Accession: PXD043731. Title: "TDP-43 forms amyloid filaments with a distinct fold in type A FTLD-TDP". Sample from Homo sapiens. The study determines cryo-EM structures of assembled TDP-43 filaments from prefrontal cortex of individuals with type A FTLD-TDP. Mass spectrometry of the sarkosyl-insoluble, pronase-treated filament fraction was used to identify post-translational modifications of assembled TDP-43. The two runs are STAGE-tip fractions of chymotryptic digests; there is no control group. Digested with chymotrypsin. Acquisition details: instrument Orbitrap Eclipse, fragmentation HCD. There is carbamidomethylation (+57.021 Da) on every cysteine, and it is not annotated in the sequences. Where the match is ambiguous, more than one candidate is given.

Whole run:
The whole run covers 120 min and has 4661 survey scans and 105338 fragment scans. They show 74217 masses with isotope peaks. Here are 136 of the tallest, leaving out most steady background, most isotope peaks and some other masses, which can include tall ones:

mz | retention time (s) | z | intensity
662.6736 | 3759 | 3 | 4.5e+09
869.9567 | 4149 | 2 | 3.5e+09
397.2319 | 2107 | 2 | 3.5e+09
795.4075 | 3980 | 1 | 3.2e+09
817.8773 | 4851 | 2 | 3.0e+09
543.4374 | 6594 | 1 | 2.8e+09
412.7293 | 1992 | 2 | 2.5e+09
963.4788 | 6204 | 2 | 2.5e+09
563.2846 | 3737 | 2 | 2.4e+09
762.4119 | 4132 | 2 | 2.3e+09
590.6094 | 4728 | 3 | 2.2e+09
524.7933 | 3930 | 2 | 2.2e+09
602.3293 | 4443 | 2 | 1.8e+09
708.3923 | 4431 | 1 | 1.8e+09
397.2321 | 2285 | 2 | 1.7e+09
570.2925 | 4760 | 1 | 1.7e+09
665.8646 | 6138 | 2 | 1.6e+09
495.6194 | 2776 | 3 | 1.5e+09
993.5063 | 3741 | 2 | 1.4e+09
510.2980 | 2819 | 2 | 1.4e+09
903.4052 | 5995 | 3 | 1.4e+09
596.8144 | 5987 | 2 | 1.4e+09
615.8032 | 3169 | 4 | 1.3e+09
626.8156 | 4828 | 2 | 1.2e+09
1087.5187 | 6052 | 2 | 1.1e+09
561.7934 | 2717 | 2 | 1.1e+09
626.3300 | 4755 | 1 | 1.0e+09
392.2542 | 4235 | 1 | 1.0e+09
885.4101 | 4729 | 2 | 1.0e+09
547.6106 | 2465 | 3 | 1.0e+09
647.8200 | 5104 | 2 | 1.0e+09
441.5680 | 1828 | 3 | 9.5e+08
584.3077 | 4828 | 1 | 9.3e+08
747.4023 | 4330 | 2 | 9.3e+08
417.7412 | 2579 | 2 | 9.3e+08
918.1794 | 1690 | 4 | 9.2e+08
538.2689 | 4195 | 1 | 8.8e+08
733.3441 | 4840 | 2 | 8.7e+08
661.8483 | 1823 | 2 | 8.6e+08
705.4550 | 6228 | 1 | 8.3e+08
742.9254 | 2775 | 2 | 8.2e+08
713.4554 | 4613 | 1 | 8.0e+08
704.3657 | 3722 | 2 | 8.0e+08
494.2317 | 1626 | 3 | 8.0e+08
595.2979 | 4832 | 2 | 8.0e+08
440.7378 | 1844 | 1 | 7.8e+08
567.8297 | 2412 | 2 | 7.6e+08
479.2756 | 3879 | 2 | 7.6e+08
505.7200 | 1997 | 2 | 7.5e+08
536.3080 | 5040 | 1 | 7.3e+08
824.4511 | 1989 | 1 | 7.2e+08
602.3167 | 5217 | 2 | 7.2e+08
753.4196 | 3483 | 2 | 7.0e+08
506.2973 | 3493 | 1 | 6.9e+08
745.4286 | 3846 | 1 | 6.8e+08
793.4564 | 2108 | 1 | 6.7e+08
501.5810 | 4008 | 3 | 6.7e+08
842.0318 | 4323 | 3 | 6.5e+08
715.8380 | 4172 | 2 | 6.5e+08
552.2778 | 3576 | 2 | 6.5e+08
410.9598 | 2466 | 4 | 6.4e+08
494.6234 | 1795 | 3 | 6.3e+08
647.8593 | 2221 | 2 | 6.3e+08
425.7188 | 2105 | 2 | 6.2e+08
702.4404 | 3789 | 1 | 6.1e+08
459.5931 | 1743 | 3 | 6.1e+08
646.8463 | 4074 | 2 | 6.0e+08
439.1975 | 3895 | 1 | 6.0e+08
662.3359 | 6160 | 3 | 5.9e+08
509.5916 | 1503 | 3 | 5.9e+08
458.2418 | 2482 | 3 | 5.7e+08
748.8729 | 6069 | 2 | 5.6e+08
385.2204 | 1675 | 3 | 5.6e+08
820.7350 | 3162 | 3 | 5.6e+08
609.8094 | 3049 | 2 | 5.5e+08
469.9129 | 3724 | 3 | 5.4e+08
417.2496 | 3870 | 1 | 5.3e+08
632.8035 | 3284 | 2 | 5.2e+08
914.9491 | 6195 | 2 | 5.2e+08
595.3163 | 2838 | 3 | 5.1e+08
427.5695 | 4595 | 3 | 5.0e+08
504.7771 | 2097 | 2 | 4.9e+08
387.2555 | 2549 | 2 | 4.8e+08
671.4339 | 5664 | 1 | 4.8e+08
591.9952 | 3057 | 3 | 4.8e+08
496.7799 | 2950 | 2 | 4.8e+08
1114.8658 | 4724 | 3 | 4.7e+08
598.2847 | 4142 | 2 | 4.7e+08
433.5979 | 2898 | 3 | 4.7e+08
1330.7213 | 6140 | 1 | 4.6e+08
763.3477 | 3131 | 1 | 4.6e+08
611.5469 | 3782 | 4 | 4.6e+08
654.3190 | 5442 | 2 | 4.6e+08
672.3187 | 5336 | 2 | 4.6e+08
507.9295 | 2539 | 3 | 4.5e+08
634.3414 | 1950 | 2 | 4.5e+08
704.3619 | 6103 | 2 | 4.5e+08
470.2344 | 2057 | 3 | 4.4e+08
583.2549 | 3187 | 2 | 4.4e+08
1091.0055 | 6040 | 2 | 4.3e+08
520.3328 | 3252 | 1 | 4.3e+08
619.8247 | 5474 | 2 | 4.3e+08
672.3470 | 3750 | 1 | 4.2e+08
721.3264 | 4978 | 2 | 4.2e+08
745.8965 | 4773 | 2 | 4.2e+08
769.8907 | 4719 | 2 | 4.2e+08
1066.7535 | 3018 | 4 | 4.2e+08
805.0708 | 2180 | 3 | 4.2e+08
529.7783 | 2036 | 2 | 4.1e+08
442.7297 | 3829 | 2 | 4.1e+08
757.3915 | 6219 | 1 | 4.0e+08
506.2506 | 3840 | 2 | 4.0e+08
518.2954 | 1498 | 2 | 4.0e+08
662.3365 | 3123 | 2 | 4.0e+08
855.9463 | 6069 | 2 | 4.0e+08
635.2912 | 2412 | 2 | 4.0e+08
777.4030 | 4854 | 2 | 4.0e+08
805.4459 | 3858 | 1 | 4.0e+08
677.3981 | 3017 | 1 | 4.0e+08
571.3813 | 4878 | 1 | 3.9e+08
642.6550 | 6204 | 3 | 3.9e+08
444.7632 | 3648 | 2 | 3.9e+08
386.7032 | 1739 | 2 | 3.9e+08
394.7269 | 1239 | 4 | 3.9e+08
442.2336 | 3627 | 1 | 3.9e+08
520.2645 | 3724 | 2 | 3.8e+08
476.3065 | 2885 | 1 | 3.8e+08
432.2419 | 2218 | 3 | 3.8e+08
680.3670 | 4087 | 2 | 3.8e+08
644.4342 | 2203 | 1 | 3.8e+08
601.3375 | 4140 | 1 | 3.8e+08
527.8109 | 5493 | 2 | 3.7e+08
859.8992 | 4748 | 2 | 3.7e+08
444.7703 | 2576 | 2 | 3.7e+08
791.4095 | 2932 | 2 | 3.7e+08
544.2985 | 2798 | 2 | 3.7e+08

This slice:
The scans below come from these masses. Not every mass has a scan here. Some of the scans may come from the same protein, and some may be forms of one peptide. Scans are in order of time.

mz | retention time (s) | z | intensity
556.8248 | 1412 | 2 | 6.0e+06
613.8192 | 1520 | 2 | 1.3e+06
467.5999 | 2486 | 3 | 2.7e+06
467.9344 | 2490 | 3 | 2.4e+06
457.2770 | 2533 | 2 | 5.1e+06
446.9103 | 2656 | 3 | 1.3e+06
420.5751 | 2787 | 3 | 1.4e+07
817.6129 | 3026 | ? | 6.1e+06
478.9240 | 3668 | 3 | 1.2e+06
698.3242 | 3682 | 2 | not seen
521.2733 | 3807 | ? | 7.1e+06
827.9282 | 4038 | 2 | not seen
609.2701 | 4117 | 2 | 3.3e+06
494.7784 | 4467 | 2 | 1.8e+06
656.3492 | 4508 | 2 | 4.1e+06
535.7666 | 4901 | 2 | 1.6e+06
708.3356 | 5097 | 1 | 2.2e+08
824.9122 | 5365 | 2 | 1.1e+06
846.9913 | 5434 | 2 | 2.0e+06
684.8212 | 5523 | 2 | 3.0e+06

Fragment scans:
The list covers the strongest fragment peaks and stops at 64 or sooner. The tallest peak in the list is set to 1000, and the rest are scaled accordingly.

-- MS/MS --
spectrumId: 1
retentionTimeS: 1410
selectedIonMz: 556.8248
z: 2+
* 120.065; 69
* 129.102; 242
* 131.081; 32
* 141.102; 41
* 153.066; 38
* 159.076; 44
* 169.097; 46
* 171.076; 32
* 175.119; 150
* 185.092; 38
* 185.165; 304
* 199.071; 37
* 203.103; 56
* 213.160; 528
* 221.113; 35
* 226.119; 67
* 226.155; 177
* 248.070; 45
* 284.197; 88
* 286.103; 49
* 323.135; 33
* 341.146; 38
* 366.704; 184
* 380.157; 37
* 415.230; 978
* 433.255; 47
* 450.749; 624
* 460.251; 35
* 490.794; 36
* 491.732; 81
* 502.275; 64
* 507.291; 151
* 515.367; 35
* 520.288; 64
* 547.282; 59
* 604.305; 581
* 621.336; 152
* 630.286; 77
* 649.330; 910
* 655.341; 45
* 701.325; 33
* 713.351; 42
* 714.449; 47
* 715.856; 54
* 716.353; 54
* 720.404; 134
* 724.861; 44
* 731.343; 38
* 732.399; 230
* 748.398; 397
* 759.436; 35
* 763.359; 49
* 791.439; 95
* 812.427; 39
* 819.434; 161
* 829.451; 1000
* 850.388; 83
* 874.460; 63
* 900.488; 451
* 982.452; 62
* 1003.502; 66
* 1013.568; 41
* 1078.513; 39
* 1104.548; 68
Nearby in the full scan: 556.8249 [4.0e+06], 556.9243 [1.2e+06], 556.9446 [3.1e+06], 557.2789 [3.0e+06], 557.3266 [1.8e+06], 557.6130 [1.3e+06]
ID: VLAPKGSLGDR (confidence 99%)
Source protein: Phytanoyl-CoA hydroxylase-interacting protein (PHYHIP, Q92561)
Marked peaks:
- 141.102: internal AP-CO
- 169.097: internal AP
- 175.119: y1
- 185.165: a2
- 213.160: b2
- 226.155: internal PK
- 284.197: b3
- 366.704: y7(2+)
- 415.230: y8(2+)
- 450.749: y9(2+)
- 460.251: y4
- 507.291: y10(2+)
- 547.282: y5
- 604.305: y6
- 732.399: y7
- 812.427: y8-NH3
- 829.451: y8
- 900.488: y9
- 1013.568: y10

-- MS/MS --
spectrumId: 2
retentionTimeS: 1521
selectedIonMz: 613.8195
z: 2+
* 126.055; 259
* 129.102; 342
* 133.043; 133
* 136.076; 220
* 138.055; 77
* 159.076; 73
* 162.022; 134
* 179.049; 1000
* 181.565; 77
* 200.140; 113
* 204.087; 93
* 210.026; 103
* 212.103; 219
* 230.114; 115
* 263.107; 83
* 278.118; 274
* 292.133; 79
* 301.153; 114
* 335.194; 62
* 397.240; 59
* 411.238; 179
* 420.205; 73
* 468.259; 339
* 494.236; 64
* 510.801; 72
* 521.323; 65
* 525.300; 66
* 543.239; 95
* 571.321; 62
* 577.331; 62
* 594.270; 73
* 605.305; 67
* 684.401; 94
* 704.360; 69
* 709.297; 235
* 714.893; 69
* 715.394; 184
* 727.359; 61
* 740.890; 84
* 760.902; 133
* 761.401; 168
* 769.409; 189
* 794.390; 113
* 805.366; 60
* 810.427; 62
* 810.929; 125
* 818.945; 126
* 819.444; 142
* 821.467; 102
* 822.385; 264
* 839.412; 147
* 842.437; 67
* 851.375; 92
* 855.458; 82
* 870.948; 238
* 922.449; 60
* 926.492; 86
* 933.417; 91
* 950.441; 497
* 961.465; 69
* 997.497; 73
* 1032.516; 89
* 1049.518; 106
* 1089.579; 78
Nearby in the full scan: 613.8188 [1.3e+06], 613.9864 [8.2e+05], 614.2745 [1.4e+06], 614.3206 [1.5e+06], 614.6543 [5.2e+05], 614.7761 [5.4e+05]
ID: ASAAAKAIHNIC (confidence 99%)
Source protein: Transportin-3 (TNPO3, Q9Y5L0)
Marked peaks:
- 133.043: Imm-C(cam)
- 159.076: b2
- 179.049: y1
- 212.103: b3-H2O
- 230.114: b3
- 292.133: y2
- 301.153: b4
- 411.238: b9(2+)
- 468.259: b10(2+)
- 543.239: y4
- 571.321: b7
- 605.305: precursor-NH3(2+)
- 684.401: b8
- 727.359: y6
- 821.467: b9
- 855.458: y7
- 926.492: y8

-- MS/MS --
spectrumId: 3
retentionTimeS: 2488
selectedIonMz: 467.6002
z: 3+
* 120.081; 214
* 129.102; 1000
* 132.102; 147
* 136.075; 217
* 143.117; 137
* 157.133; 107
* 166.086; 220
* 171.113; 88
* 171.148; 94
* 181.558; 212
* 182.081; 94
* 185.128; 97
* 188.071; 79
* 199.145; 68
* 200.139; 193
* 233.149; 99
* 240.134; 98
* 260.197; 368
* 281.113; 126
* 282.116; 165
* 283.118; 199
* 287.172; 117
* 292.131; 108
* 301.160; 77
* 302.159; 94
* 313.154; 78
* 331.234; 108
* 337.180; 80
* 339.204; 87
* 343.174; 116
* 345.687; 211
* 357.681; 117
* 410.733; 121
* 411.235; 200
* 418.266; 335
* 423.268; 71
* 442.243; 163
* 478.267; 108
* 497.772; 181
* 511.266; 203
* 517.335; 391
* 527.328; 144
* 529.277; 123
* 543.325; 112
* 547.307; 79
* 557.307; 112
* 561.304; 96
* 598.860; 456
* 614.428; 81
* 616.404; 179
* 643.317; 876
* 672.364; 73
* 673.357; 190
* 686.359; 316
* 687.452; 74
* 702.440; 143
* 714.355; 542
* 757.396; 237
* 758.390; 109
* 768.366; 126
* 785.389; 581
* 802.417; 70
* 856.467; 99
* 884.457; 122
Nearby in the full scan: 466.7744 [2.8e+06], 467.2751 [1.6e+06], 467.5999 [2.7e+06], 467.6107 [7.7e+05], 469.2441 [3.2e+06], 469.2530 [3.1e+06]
ID: REGVSNAAVVSAKL (confidence 99%)
Source protein: Ectoderm-neural cortex protein 1 (ENC1, O14682)
Marked peaks:
- 132.102: y1
- 260.197: y2
- 287.172: internal SAK
- 313.154: b6-H2O(2+)
- 331.234: y3
- 343.174: b3
- 357.681: b7(2+)
- 418.266: y4
- 442.243: b4
- 511.266: b5-H2O
- 517.335: y5
- 529.277: b5
- 616.404: y6
- 643.317: b6
- 686.359: a7
- 687.452: y7
- 714.355: b7
- 757.396: a8
- 768.366: b8-NH3
- 785.389: b8
- 856.467: a9
- 884.457: b9

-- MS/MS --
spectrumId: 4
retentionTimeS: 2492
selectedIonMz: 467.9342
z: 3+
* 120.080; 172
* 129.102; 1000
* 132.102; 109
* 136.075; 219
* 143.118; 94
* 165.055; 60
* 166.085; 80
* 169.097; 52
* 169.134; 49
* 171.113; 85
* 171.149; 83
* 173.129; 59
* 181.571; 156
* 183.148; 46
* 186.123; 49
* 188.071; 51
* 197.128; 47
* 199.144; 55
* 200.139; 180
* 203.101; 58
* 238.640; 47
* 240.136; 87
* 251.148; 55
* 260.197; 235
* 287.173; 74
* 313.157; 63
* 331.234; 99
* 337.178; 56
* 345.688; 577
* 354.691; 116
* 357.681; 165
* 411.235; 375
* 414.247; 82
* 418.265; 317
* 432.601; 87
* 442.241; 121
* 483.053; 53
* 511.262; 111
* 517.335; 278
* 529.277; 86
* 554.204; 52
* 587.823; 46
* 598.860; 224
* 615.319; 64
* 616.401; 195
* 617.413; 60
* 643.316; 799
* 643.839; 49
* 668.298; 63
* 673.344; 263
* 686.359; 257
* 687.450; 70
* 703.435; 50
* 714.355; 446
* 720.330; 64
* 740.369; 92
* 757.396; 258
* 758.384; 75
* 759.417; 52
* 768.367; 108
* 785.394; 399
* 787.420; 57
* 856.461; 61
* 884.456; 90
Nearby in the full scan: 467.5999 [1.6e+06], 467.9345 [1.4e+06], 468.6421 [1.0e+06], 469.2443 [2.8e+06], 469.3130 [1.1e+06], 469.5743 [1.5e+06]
ID: REGVSNAAVVSAKL isolated at M+1 (confidence 99%)
Source protein: Ectoderm-neural cortex protein 1 (ENC1, O14682)
Marked peaks:
- 132.102: y1
- 260.197: y2
- 287.173: internal SAK
- 313.157: b6-H2O(2+)
- 331.234: y3
- 357.681: b7(2+)
- 414.247: a4
- 418.265: y4
- 442.241: b4
- 511.262: b5-H2O
- 517.335: y5
- 529.277: b5
- 615.319: a6
- 616.401: y6
- 643.316: b6
- 686.359: a7
- 714.355: b7
- 757.396: a8
- 768.367: b8-NH3
- 785.394: b8
- 856.461: a9
- 884.456: b9

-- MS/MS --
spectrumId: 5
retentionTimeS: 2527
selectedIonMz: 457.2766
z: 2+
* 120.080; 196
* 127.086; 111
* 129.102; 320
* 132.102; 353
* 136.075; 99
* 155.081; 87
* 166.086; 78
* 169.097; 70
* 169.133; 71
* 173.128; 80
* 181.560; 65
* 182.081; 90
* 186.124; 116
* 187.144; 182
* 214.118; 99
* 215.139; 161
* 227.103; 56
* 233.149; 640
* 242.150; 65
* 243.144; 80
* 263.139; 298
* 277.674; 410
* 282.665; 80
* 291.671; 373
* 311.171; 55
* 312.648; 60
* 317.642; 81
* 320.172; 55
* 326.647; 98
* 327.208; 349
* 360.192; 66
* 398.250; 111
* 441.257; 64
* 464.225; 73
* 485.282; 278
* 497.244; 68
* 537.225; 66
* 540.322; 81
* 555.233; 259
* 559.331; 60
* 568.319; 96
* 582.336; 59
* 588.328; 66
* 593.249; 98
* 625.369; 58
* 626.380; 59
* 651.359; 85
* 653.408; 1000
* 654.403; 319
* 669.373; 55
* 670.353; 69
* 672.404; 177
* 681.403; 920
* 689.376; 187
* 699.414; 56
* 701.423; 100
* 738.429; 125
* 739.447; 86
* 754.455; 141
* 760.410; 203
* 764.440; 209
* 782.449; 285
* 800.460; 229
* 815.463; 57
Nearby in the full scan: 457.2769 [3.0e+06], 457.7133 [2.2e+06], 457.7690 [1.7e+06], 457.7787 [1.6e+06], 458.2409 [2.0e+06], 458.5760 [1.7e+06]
ID: IQRSPVTL (confidence 98%)
Source protein: Transportin-3 (TNPO3, Q9Y5L0)
Marked peaks:
- 132.102: y1
- 215.139: y2-H2O
- 233.149: y2
- 242.150: b2
- 243.144: b4(2+)
- 282.665: b5-H2O(2+)
- 291.671: b5(2+)
- 398.250: b3
- 485.282: b4
- 582.336: b5
- 653.408: a6
- 672.404: y6
- 681.403: b6
- 754.455: a7
- 764.440: b7-H2O
- 782.449: b7
- 800.460: y7

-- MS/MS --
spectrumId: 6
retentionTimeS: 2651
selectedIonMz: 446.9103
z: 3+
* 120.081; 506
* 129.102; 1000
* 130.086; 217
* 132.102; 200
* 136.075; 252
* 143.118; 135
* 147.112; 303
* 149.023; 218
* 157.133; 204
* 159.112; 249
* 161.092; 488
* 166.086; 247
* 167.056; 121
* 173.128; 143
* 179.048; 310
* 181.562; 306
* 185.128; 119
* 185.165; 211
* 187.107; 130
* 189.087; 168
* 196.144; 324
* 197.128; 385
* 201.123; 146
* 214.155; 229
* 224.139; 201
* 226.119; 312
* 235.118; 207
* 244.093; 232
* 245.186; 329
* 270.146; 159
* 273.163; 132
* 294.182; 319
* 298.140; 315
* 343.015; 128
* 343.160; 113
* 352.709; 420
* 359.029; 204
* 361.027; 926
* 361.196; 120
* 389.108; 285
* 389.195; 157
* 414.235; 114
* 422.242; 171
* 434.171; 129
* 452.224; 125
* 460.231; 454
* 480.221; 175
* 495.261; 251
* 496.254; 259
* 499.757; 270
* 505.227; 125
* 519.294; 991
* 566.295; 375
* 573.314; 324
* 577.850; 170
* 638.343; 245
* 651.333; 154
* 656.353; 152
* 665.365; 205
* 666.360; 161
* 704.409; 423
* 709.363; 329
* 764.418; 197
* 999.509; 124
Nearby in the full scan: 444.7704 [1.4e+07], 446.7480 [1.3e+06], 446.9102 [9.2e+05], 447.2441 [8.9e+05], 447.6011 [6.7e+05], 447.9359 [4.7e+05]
ID: QLVGDAVHPQFK (confidence 99%)
Source protein: Isochorismatase domain-containing protein 2 (ISOC2, Q96AB3)
Marked peaks:
- 120.081: Imm-F
- 129.102: y1-H2O
- 130.086: y1-NH3
- 147.112: y1
- 214.155: a2
- 224.139: b2-H2O
- 244.093: internal GDA
- 294.182: y2
- 343.160: internal VGDA
- 422.242: y3
- 495.261: b5-H2O
- 499.757: y9(2+)
- 519.294: y4
- 566.295: b6-H2O
- 656.353: y5
- 665.365: b7-H2O

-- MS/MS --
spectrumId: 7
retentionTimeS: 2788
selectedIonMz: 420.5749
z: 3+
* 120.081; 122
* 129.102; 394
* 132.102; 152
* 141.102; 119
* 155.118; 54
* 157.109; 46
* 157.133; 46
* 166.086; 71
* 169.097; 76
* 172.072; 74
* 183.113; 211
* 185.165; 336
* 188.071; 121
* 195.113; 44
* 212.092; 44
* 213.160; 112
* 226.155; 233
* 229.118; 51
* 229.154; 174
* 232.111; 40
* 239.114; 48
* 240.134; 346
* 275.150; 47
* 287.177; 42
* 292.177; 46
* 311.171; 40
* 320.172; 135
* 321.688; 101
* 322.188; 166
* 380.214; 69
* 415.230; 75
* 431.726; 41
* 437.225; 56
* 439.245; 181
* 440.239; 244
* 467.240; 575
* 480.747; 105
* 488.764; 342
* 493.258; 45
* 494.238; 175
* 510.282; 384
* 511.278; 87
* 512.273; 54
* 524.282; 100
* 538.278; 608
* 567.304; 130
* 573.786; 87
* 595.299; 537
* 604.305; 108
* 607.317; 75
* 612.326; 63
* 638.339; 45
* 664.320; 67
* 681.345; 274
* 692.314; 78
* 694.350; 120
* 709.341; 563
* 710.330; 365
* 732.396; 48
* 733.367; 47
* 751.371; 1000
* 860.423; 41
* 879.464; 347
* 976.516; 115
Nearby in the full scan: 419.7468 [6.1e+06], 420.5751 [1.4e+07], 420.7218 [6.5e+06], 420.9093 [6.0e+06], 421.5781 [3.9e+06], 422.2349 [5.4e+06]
Relative to scan 1, the neutral mass is about 147.07 Da heavier. Recurring here: that scan's b2. Moved by the same mass: that scan's y1 to 322.188 (y2 here), y4 to 607.317 (y5 here), y5 to 694.350 (y6 here), y6 to 751.371 (y7 here), y7 to 879.464 (y8 here).
ID: VLAPKGSLGDRF (confidence 99%)
Source protein: Phytanoyl-CoA hydroxylase-interacting protein (PHYHIP, Q92561)
Marked peaks:
- 120.081: Imm-F
- 166.086: y1
- 185.165: a2
- 213.160: b2
- 322.188: y2
- 431.726: y8-NH3(2+)
- 440.239: y8(2+)
- 488.764: y9(2+)
- 494.238: y4
- 524.282: y10(2+)
- 607.317: y5
- 694.350: y6
- 733.367: y7-H2O
- 751.371: y7
- 879.464: y8
- 976.516: y9

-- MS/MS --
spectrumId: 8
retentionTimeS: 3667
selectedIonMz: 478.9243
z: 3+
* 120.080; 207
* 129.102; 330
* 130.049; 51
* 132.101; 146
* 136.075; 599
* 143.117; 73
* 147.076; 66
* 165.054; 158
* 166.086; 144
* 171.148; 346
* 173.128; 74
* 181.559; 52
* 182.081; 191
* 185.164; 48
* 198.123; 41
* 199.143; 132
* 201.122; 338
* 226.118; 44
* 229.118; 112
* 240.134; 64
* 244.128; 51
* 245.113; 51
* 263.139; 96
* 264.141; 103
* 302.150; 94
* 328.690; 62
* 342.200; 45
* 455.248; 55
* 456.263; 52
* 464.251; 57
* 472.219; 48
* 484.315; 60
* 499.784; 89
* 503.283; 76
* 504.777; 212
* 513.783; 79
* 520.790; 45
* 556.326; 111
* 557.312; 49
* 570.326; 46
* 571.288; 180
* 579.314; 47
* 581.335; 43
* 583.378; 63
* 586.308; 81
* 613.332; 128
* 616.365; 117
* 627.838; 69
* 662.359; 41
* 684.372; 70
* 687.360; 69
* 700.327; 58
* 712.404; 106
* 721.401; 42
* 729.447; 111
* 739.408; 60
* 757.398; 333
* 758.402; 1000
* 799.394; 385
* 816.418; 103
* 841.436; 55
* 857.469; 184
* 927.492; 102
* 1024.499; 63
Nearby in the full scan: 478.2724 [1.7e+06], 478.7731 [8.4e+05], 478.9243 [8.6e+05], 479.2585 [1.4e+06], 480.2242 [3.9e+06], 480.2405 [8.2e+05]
ID: VAREDLDKVLNY (confidence 99%)
Source protein: Transportin-3 (TNPO3, Q9Y5L0)
Marked peaks:
- 136.075: Imm-Y
- 143.117: a2
- 182.081: y1
- 455.248: b8-H2O(2+)
- 456.263: b4
- 464.251: b8(2+)
- 472.219: internal ARED
- 504.777: b9-H2O(2+)
- 513.783: b9(2+)
- 570.326: b10(2+)
- 571.288: b5
- 684.372: b6
- 799.394: b7
- 927.492: b8

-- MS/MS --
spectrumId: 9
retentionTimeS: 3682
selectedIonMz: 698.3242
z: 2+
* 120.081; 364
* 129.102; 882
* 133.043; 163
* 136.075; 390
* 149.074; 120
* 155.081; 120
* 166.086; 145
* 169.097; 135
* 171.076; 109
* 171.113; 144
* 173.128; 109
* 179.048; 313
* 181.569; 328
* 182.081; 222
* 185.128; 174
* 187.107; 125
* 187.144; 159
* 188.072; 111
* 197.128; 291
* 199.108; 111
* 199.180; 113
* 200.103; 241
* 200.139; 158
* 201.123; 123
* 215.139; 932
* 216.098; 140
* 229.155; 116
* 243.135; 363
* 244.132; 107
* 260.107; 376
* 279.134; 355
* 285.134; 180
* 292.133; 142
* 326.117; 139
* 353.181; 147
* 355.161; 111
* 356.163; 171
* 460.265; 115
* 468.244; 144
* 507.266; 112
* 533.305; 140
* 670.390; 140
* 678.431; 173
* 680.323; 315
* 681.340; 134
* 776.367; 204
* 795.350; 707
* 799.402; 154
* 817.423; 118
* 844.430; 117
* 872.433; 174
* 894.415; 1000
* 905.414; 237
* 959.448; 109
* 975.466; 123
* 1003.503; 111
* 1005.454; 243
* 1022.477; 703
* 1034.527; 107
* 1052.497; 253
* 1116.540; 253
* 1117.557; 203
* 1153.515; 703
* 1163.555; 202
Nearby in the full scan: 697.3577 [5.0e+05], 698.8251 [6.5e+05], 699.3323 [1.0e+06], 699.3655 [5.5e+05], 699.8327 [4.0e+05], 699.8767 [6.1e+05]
ID: EIMQVDRPTFC (confidence 99%)
Source protein: Transportin-3 (TNPO3, Q9Y5L0)
Marked peaks:
- 120.081: Imm-F
- 133.043: Imm-C(cam)
- 179.048: y1
- 215.139: a2
- 243.135: b2
- 326.117: y2
- 356.163: b3-H2O
- 680.323: y5
- 795.350: y6
- 872.433: b7
- 894.415: y7
- 1005.454: y8-NH3
- 1022.477: y8
- 1153.515: y9

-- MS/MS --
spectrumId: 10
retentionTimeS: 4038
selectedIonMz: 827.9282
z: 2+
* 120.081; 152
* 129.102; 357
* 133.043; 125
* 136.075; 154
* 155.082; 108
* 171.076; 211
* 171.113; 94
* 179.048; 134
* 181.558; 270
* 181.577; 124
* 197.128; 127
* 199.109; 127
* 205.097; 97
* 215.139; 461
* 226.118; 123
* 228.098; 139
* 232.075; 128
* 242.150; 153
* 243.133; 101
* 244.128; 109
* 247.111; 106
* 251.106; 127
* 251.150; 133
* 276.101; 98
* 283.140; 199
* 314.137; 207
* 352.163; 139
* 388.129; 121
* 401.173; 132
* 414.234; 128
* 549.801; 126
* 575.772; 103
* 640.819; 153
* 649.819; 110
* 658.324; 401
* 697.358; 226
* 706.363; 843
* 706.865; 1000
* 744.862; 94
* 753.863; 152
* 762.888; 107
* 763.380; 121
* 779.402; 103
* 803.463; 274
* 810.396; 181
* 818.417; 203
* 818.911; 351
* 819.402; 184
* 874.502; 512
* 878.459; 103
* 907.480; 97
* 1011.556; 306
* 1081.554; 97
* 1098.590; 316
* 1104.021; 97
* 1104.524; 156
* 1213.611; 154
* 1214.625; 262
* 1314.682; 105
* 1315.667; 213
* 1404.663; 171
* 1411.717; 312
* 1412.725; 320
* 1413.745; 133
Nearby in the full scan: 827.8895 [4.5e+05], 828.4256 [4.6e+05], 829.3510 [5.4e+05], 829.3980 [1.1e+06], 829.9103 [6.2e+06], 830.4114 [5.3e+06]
ID: ELPTDSHASLRDSLL isolated at M+1 (confidence 99%)
Source protein: Transportin-3 (TNPO3, Q9Y5L0)
Marked peaks:
- 215.139: a2
- 243.133: b2
- 314.137: internal PTD
- 549.801: y10(2+)
- 697.358: y13-H2O(2+)
- 706.363: y13(2+)
- 706.865: y13(2+)+i
- 803.463: y7
- 818.417: precursor-H2O(2+)
- 818.911: precursor-NH3(2+)
- 874.502: y8
- 1011.556: y9
- 1081.554: y10-NH3
- 1098.590: y10
- 1213.611: y11
- 1214.625: y11+i
- 1314.682: y12
- 1411.717: y13
- 1412.725: y13+i

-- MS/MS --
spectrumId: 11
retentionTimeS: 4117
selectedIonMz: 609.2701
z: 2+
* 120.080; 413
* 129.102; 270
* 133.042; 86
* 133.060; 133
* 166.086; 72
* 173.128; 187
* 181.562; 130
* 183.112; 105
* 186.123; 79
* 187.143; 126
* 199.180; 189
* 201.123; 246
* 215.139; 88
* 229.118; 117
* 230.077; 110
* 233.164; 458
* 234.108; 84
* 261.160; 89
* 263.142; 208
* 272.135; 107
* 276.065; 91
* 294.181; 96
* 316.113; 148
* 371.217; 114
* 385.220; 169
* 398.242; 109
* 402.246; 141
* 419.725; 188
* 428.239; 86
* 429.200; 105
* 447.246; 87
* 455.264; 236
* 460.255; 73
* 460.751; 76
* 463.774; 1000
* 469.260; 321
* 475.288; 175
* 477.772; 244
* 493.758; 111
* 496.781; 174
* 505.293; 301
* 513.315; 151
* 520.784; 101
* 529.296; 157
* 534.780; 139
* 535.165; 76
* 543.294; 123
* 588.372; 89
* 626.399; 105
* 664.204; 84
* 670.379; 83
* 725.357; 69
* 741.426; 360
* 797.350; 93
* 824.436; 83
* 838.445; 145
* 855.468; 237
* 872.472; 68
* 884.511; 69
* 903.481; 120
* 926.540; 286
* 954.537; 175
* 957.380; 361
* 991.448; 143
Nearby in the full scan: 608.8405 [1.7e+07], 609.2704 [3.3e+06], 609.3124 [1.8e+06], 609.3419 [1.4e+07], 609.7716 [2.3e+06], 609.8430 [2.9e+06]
ID: FLCDMQEKF (confidence 90%)
Source protein: Isochorismatase domain-containing protein 2 (ISOC2, Q96AB3)
Marked peaks:
- 120.080: Imm-F
- 133.042: Imm-C(cam)
- 166.086: y1
- 233.164: a2
- 261.160: b2
- 294.181: y2
- 797.350: y6
- 957.380: y7

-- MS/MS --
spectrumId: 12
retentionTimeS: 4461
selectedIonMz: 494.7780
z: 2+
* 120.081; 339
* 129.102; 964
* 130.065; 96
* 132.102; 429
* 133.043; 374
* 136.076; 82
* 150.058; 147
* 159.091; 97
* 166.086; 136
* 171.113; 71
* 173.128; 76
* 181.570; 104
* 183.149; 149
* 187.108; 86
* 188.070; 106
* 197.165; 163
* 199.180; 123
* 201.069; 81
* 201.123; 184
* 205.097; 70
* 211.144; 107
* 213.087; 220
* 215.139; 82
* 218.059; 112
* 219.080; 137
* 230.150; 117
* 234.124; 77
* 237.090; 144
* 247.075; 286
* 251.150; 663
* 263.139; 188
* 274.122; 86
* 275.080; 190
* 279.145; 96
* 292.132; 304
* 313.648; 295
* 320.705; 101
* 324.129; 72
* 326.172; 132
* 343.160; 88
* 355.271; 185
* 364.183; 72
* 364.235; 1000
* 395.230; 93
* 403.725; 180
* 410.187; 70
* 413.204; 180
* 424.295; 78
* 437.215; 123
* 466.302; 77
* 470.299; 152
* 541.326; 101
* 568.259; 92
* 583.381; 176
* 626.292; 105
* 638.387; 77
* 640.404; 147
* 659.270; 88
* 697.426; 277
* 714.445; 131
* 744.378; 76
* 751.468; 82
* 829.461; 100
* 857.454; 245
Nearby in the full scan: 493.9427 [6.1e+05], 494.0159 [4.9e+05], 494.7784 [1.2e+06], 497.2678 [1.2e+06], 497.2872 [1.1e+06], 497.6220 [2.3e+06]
ID: KIIDLGGCL (confidence 98%)
Source protein: Protein AMN1 homolog (AMN1, Q8IY45)
Marked peaks:
- 132.102: y1
- 133.043: Imm-C(cam)
- 274.122: y2-H2O
- 292.132: y2
- 320.705: b6(2+)
- 355.271: b3
- 470.299: b4
- 583.381: b5
- 640.404: b6
- 697.426: b7
- 829.461: a8
- 857.454: b8

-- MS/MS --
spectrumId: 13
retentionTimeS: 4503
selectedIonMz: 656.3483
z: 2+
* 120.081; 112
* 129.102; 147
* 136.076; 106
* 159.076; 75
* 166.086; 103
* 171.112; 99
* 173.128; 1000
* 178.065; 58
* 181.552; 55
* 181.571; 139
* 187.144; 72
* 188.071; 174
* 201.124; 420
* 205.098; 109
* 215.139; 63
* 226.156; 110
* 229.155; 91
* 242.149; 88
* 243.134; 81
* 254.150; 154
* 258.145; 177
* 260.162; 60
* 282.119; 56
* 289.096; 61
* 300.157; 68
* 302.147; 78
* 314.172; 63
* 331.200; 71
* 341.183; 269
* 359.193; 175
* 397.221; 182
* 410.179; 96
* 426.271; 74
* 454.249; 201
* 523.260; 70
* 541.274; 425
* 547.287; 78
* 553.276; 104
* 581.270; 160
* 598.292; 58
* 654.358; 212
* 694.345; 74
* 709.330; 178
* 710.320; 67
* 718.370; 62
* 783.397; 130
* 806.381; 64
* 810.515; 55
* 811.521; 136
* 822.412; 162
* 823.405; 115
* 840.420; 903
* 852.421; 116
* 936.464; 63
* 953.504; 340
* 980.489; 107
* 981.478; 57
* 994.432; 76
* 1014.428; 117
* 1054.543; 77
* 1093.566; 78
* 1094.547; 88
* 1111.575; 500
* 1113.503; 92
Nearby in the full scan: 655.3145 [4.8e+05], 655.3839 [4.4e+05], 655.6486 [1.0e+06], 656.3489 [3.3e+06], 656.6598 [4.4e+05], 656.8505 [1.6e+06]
ID: SLGTLGEISGHQL (confidence 99%)
Source protein: Phytanoyl-CoA hydroxylase-interacting protein (PHYHIP, Q92561)
Marked peaks:
- 159.076: internal GT
- 171.112: internal LG
- 173.128: a2
- 187.144: internal TL-CO
- 201.124: b2
- 215.139: internal TL
- 242.149: y2-H2O
- 243.134: y2-NH3
- 258.145: b3
- 260.162: y2
- 282.119: internal SGH
- 300.157: internal LGE
- 331.200: a4
- 341.183: b4-H2O
- 359.193: b4
- 397.221: y3
- 410.179: internal SGHQ
- 523.260: y5-H2O
- 541.274: y5
- 547.287: y11-H2O(2+)
- 654.358: y6
- 783.397: y7
- 822.412: y8-H2O
- 823.405: y8-NH3
- 840.420: y8
- 953.504: y9
- 1054.543: y10
- 1093.566: y11-H2O
- 1094.547: y11-NH3
- 1111.575: y11

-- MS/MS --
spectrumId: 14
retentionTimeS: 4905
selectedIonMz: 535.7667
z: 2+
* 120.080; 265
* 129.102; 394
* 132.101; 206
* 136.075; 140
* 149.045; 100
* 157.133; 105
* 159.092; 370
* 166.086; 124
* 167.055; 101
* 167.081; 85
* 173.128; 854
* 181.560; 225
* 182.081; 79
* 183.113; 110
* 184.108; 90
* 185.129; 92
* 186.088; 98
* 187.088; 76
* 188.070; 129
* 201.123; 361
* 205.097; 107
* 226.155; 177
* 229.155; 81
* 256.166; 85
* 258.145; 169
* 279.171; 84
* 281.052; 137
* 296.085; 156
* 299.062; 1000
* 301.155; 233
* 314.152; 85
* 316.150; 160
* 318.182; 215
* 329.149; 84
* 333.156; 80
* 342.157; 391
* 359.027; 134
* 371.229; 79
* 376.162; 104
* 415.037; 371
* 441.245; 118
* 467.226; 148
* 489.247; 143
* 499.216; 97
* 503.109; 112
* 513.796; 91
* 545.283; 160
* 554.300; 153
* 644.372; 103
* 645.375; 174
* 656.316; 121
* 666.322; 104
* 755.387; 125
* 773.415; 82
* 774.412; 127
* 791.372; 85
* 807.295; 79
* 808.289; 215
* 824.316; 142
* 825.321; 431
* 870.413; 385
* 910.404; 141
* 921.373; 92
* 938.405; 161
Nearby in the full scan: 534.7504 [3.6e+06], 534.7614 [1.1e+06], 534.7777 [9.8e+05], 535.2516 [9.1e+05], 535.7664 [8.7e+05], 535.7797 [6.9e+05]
ID: SLDVNSIHW (confidence 95%)
Source protein: Metabotropic glutamate receptor 3 (GRM3, Q14832)
Marked peaks:
- 159.092: Imm-W
- 173.128: a2
- 183.113: b2-H2O
- 187.088: y1-H2O
- 201.123: b2
- 205.097: y1
- 316.150: b3
- 342.157: y2
- 656.316: y5
- 755.387: y6
- 870.413: y7

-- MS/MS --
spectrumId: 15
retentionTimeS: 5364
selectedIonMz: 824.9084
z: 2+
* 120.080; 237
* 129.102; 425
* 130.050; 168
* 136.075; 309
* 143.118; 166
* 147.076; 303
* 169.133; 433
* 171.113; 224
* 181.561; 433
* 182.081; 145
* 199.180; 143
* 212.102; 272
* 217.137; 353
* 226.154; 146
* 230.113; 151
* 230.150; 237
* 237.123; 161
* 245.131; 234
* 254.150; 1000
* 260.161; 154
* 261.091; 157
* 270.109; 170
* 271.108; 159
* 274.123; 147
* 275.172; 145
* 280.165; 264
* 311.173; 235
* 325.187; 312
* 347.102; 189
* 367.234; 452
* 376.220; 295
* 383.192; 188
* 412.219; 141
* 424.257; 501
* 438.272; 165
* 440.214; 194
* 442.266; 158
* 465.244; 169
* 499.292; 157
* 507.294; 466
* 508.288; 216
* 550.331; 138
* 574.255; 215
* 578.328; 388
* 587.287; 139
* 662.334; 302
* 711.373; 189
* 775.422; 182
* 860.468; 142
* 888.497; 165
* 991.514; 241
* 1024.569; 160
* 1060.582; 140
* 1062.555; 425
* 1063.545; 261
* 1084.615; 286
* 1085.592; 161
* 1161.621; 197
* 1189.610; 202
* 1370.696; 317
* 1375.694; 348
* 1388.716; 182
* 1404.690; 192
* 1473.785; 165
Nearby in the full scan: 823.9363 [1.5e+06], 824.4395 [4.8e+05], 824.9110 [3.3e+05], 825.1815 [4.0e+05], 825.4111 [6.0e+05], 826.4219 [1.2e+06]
ID: LMENVAMEELITKQ (confidence 90%)
Source protein: Ectoderm-neural cortex protein 1 (ENC1, O14682)
Marked peaks:
- 130.050: y1-NH3
- 147.076: y1
- 217.137: a2
- 245.131: b2
- 275.172: y2
- 376.220: y3
- 587.287: b5
- 860.468: y7
- 991.514: y8
- 1062.555: y9
- 1161.621: y10
- 1404.690: y12

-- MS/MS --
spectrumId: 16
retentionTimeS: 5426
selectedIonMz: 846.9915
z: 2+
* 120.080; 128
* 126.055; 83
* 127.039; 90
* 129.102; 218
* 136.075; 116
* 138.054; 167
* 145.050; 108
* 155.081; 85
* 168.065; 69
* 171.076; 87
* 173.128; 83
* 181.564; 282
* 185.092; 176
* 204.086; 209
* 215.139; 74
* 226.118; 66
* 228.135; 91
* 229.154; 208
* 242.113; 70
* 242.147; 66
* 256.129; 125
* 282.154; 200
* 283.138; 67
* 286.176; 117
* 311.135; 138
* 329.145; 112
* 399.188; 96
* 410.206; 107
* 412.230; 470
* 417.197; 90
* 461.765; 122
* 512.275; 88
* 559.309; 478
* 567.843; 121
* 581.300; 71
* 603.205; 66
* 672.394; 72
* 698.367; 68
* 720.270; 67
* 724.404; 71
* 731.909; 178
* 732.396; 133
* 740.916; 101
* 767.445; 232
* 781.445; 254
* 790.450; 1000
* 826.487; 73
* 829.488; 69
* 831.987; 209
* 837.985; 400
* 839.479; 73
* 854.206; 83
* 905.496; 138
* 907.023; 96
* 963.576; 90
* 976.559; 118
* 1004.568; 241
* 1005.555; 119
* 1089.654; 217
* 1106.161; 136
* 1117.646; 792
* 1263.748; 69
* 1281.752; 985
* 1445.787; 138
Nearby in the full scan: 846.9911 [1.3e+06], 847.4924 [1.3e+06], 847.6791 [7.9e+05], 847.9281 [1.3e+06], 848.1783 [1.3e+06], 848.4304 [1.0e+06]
ID: (ac)-AAARPSLGRVLPGSSVL (confidence 99%)
Source protein: Isochorismatase domain-containing protein 2 (ISOC2, Q96AB3)
Marked peaks:
- 155.081: internal PG
- 185.092: b2
- 228.135: a3
- 242.113: internal PGS
- 256.129: b3
- 329.145: internal PGSS
- 412.230: b4
- 461.765: b9(2+)
- 559.309: y6
- 567.843: b11(2+)
- 672.394: y7
- 731.909: b15(2+)
- 781.445: b16(2+)
- 837.985: precursor-H2O(2+)
- 905.496: b9-NH3
- 1004.568: b10-NH3
- 1117.646: b11-NH3
- 1263.748: y13-H2O
- 1281.752: y13
- 1445.787: b15-NH3

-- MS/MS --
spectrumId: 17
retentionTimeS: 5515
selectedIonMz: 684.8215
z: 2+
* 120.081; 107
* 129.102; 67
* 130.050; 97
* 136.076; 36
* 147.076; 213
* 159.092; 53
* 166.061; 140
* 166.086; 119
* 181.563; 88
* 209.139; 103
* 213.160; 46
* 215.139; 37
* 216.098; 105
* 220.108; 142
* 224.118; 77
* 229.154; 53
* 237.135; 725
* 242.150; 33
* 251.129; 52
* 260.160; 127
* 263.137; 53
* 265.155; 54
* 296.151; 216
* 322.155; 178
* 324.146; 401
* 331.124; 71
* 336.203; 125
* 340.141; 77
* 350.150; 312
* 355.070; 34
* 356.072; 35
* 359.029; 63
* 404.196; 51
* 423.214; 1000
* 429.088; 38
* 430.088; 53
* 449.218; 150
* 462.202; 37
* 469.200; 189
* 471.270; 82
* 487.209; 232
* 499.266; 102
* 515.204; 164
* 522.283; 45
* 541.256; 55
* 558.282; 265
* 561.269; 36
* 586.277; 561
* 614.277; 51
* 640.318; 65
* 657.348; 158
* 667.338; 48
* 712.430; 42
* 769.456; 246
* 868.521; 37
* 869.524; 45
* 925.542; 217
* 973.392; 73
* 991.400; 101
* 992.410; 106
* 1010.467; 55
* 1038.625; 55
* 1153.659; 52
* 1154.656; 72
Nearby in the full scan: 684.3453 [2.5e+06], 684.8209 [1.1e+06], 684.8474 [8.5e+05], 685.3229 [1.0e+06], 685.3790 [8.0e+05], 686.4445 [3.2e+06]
ID: LTCSVEDGELVF (confidence 90%)
Source protein: Phytanoyl-CoA hydroxylase-interacting protein (PHYHIP, Q92561)
Marked peaks:
- 120.081: Imm-F
- 166.086: y1
- 215.139: b2
- 265.155: y2
- 462.202: b4
- 561.269: b5
- 973.392: b9-H2O
- 991.400: b9
- 992.410: b9+i

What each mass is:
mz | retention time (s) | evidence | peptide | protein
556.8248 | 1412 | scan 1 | VLAPKGSLGDR | PHYHIP
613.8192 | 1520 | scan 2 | ASAAAKAIHNIC | TNPO3
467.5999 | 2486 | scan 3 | REGVSNAAVVSAKL | ENC1
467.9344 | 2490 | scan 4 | REGVSNAAVVSAKL isolated at M+1 | ENC1
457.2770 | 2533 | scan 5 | IQRSPVTL | TNPO3
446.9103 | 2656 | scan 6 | QLVGDAVHPQFK | ISOC2
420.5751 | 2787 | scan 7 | VLAPKGSLGDRF | PHYHIP
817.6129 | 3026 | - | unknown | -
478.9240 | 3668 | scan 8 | VAREDLDKVLNY | TNPO3
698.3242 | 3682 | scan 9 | EIMQVDRPTFC | TNPO3
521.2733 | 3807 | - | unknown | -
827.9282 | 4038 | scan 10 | ELPTDSHASLRDSLL isolated at M+1 | TNPO3
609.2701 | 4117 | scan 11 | FLCDMQEKF | ISOC2
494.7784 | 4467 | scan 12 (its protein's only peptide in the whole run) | KIIDLGGCL | AMN1 (rests on one peptide)
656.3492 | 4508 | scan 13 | SLGTLGEISGHQL | PHYHIP
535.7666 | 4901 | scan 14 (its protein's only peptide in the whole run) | SLDVNSIHW | GRM3 (rests on one peptide)
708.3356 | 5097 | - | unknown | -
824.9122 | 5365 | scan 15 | LMENVAMEELITKQ | ENC1
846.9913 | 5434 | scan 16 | (ac)-AAARPSLGRVLPGSSVL | ISOC2
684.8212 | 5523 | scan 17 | LTCSVEDGELVF | PHYHIP

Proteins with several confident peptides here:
- Scans 1, 7, 13 and 17: 4 peptides of Phytanoyl-CoA hydroxylase-interacting protein (PHYHIP, Q92561). These scans cover residues 238-249, 265-276 and 295-307 of its 330 residues.
- Scans 2, 5, 8, 9 and 10: 5 peptides of Transportin-3 (TNPO3, Q9Y5L0). These scans cover residues 77-91, 284-295, 516-527, 760-767 and 859-869 of its 923 residues.
- Scans 3, 4 and 15: 2 peptides of Ectoderm-neural cortex protein 1 (ENC1, O14682). These scans cover residues 246-259 and 431-444 of its 589 residues.
- Scans 6, 11 and 16: 3 peptides of Isochorismatase domain-containing protein 2 (ISOC2, Q96AB3). These scans cover residues 2-27 and 167-178 of its 205 residues.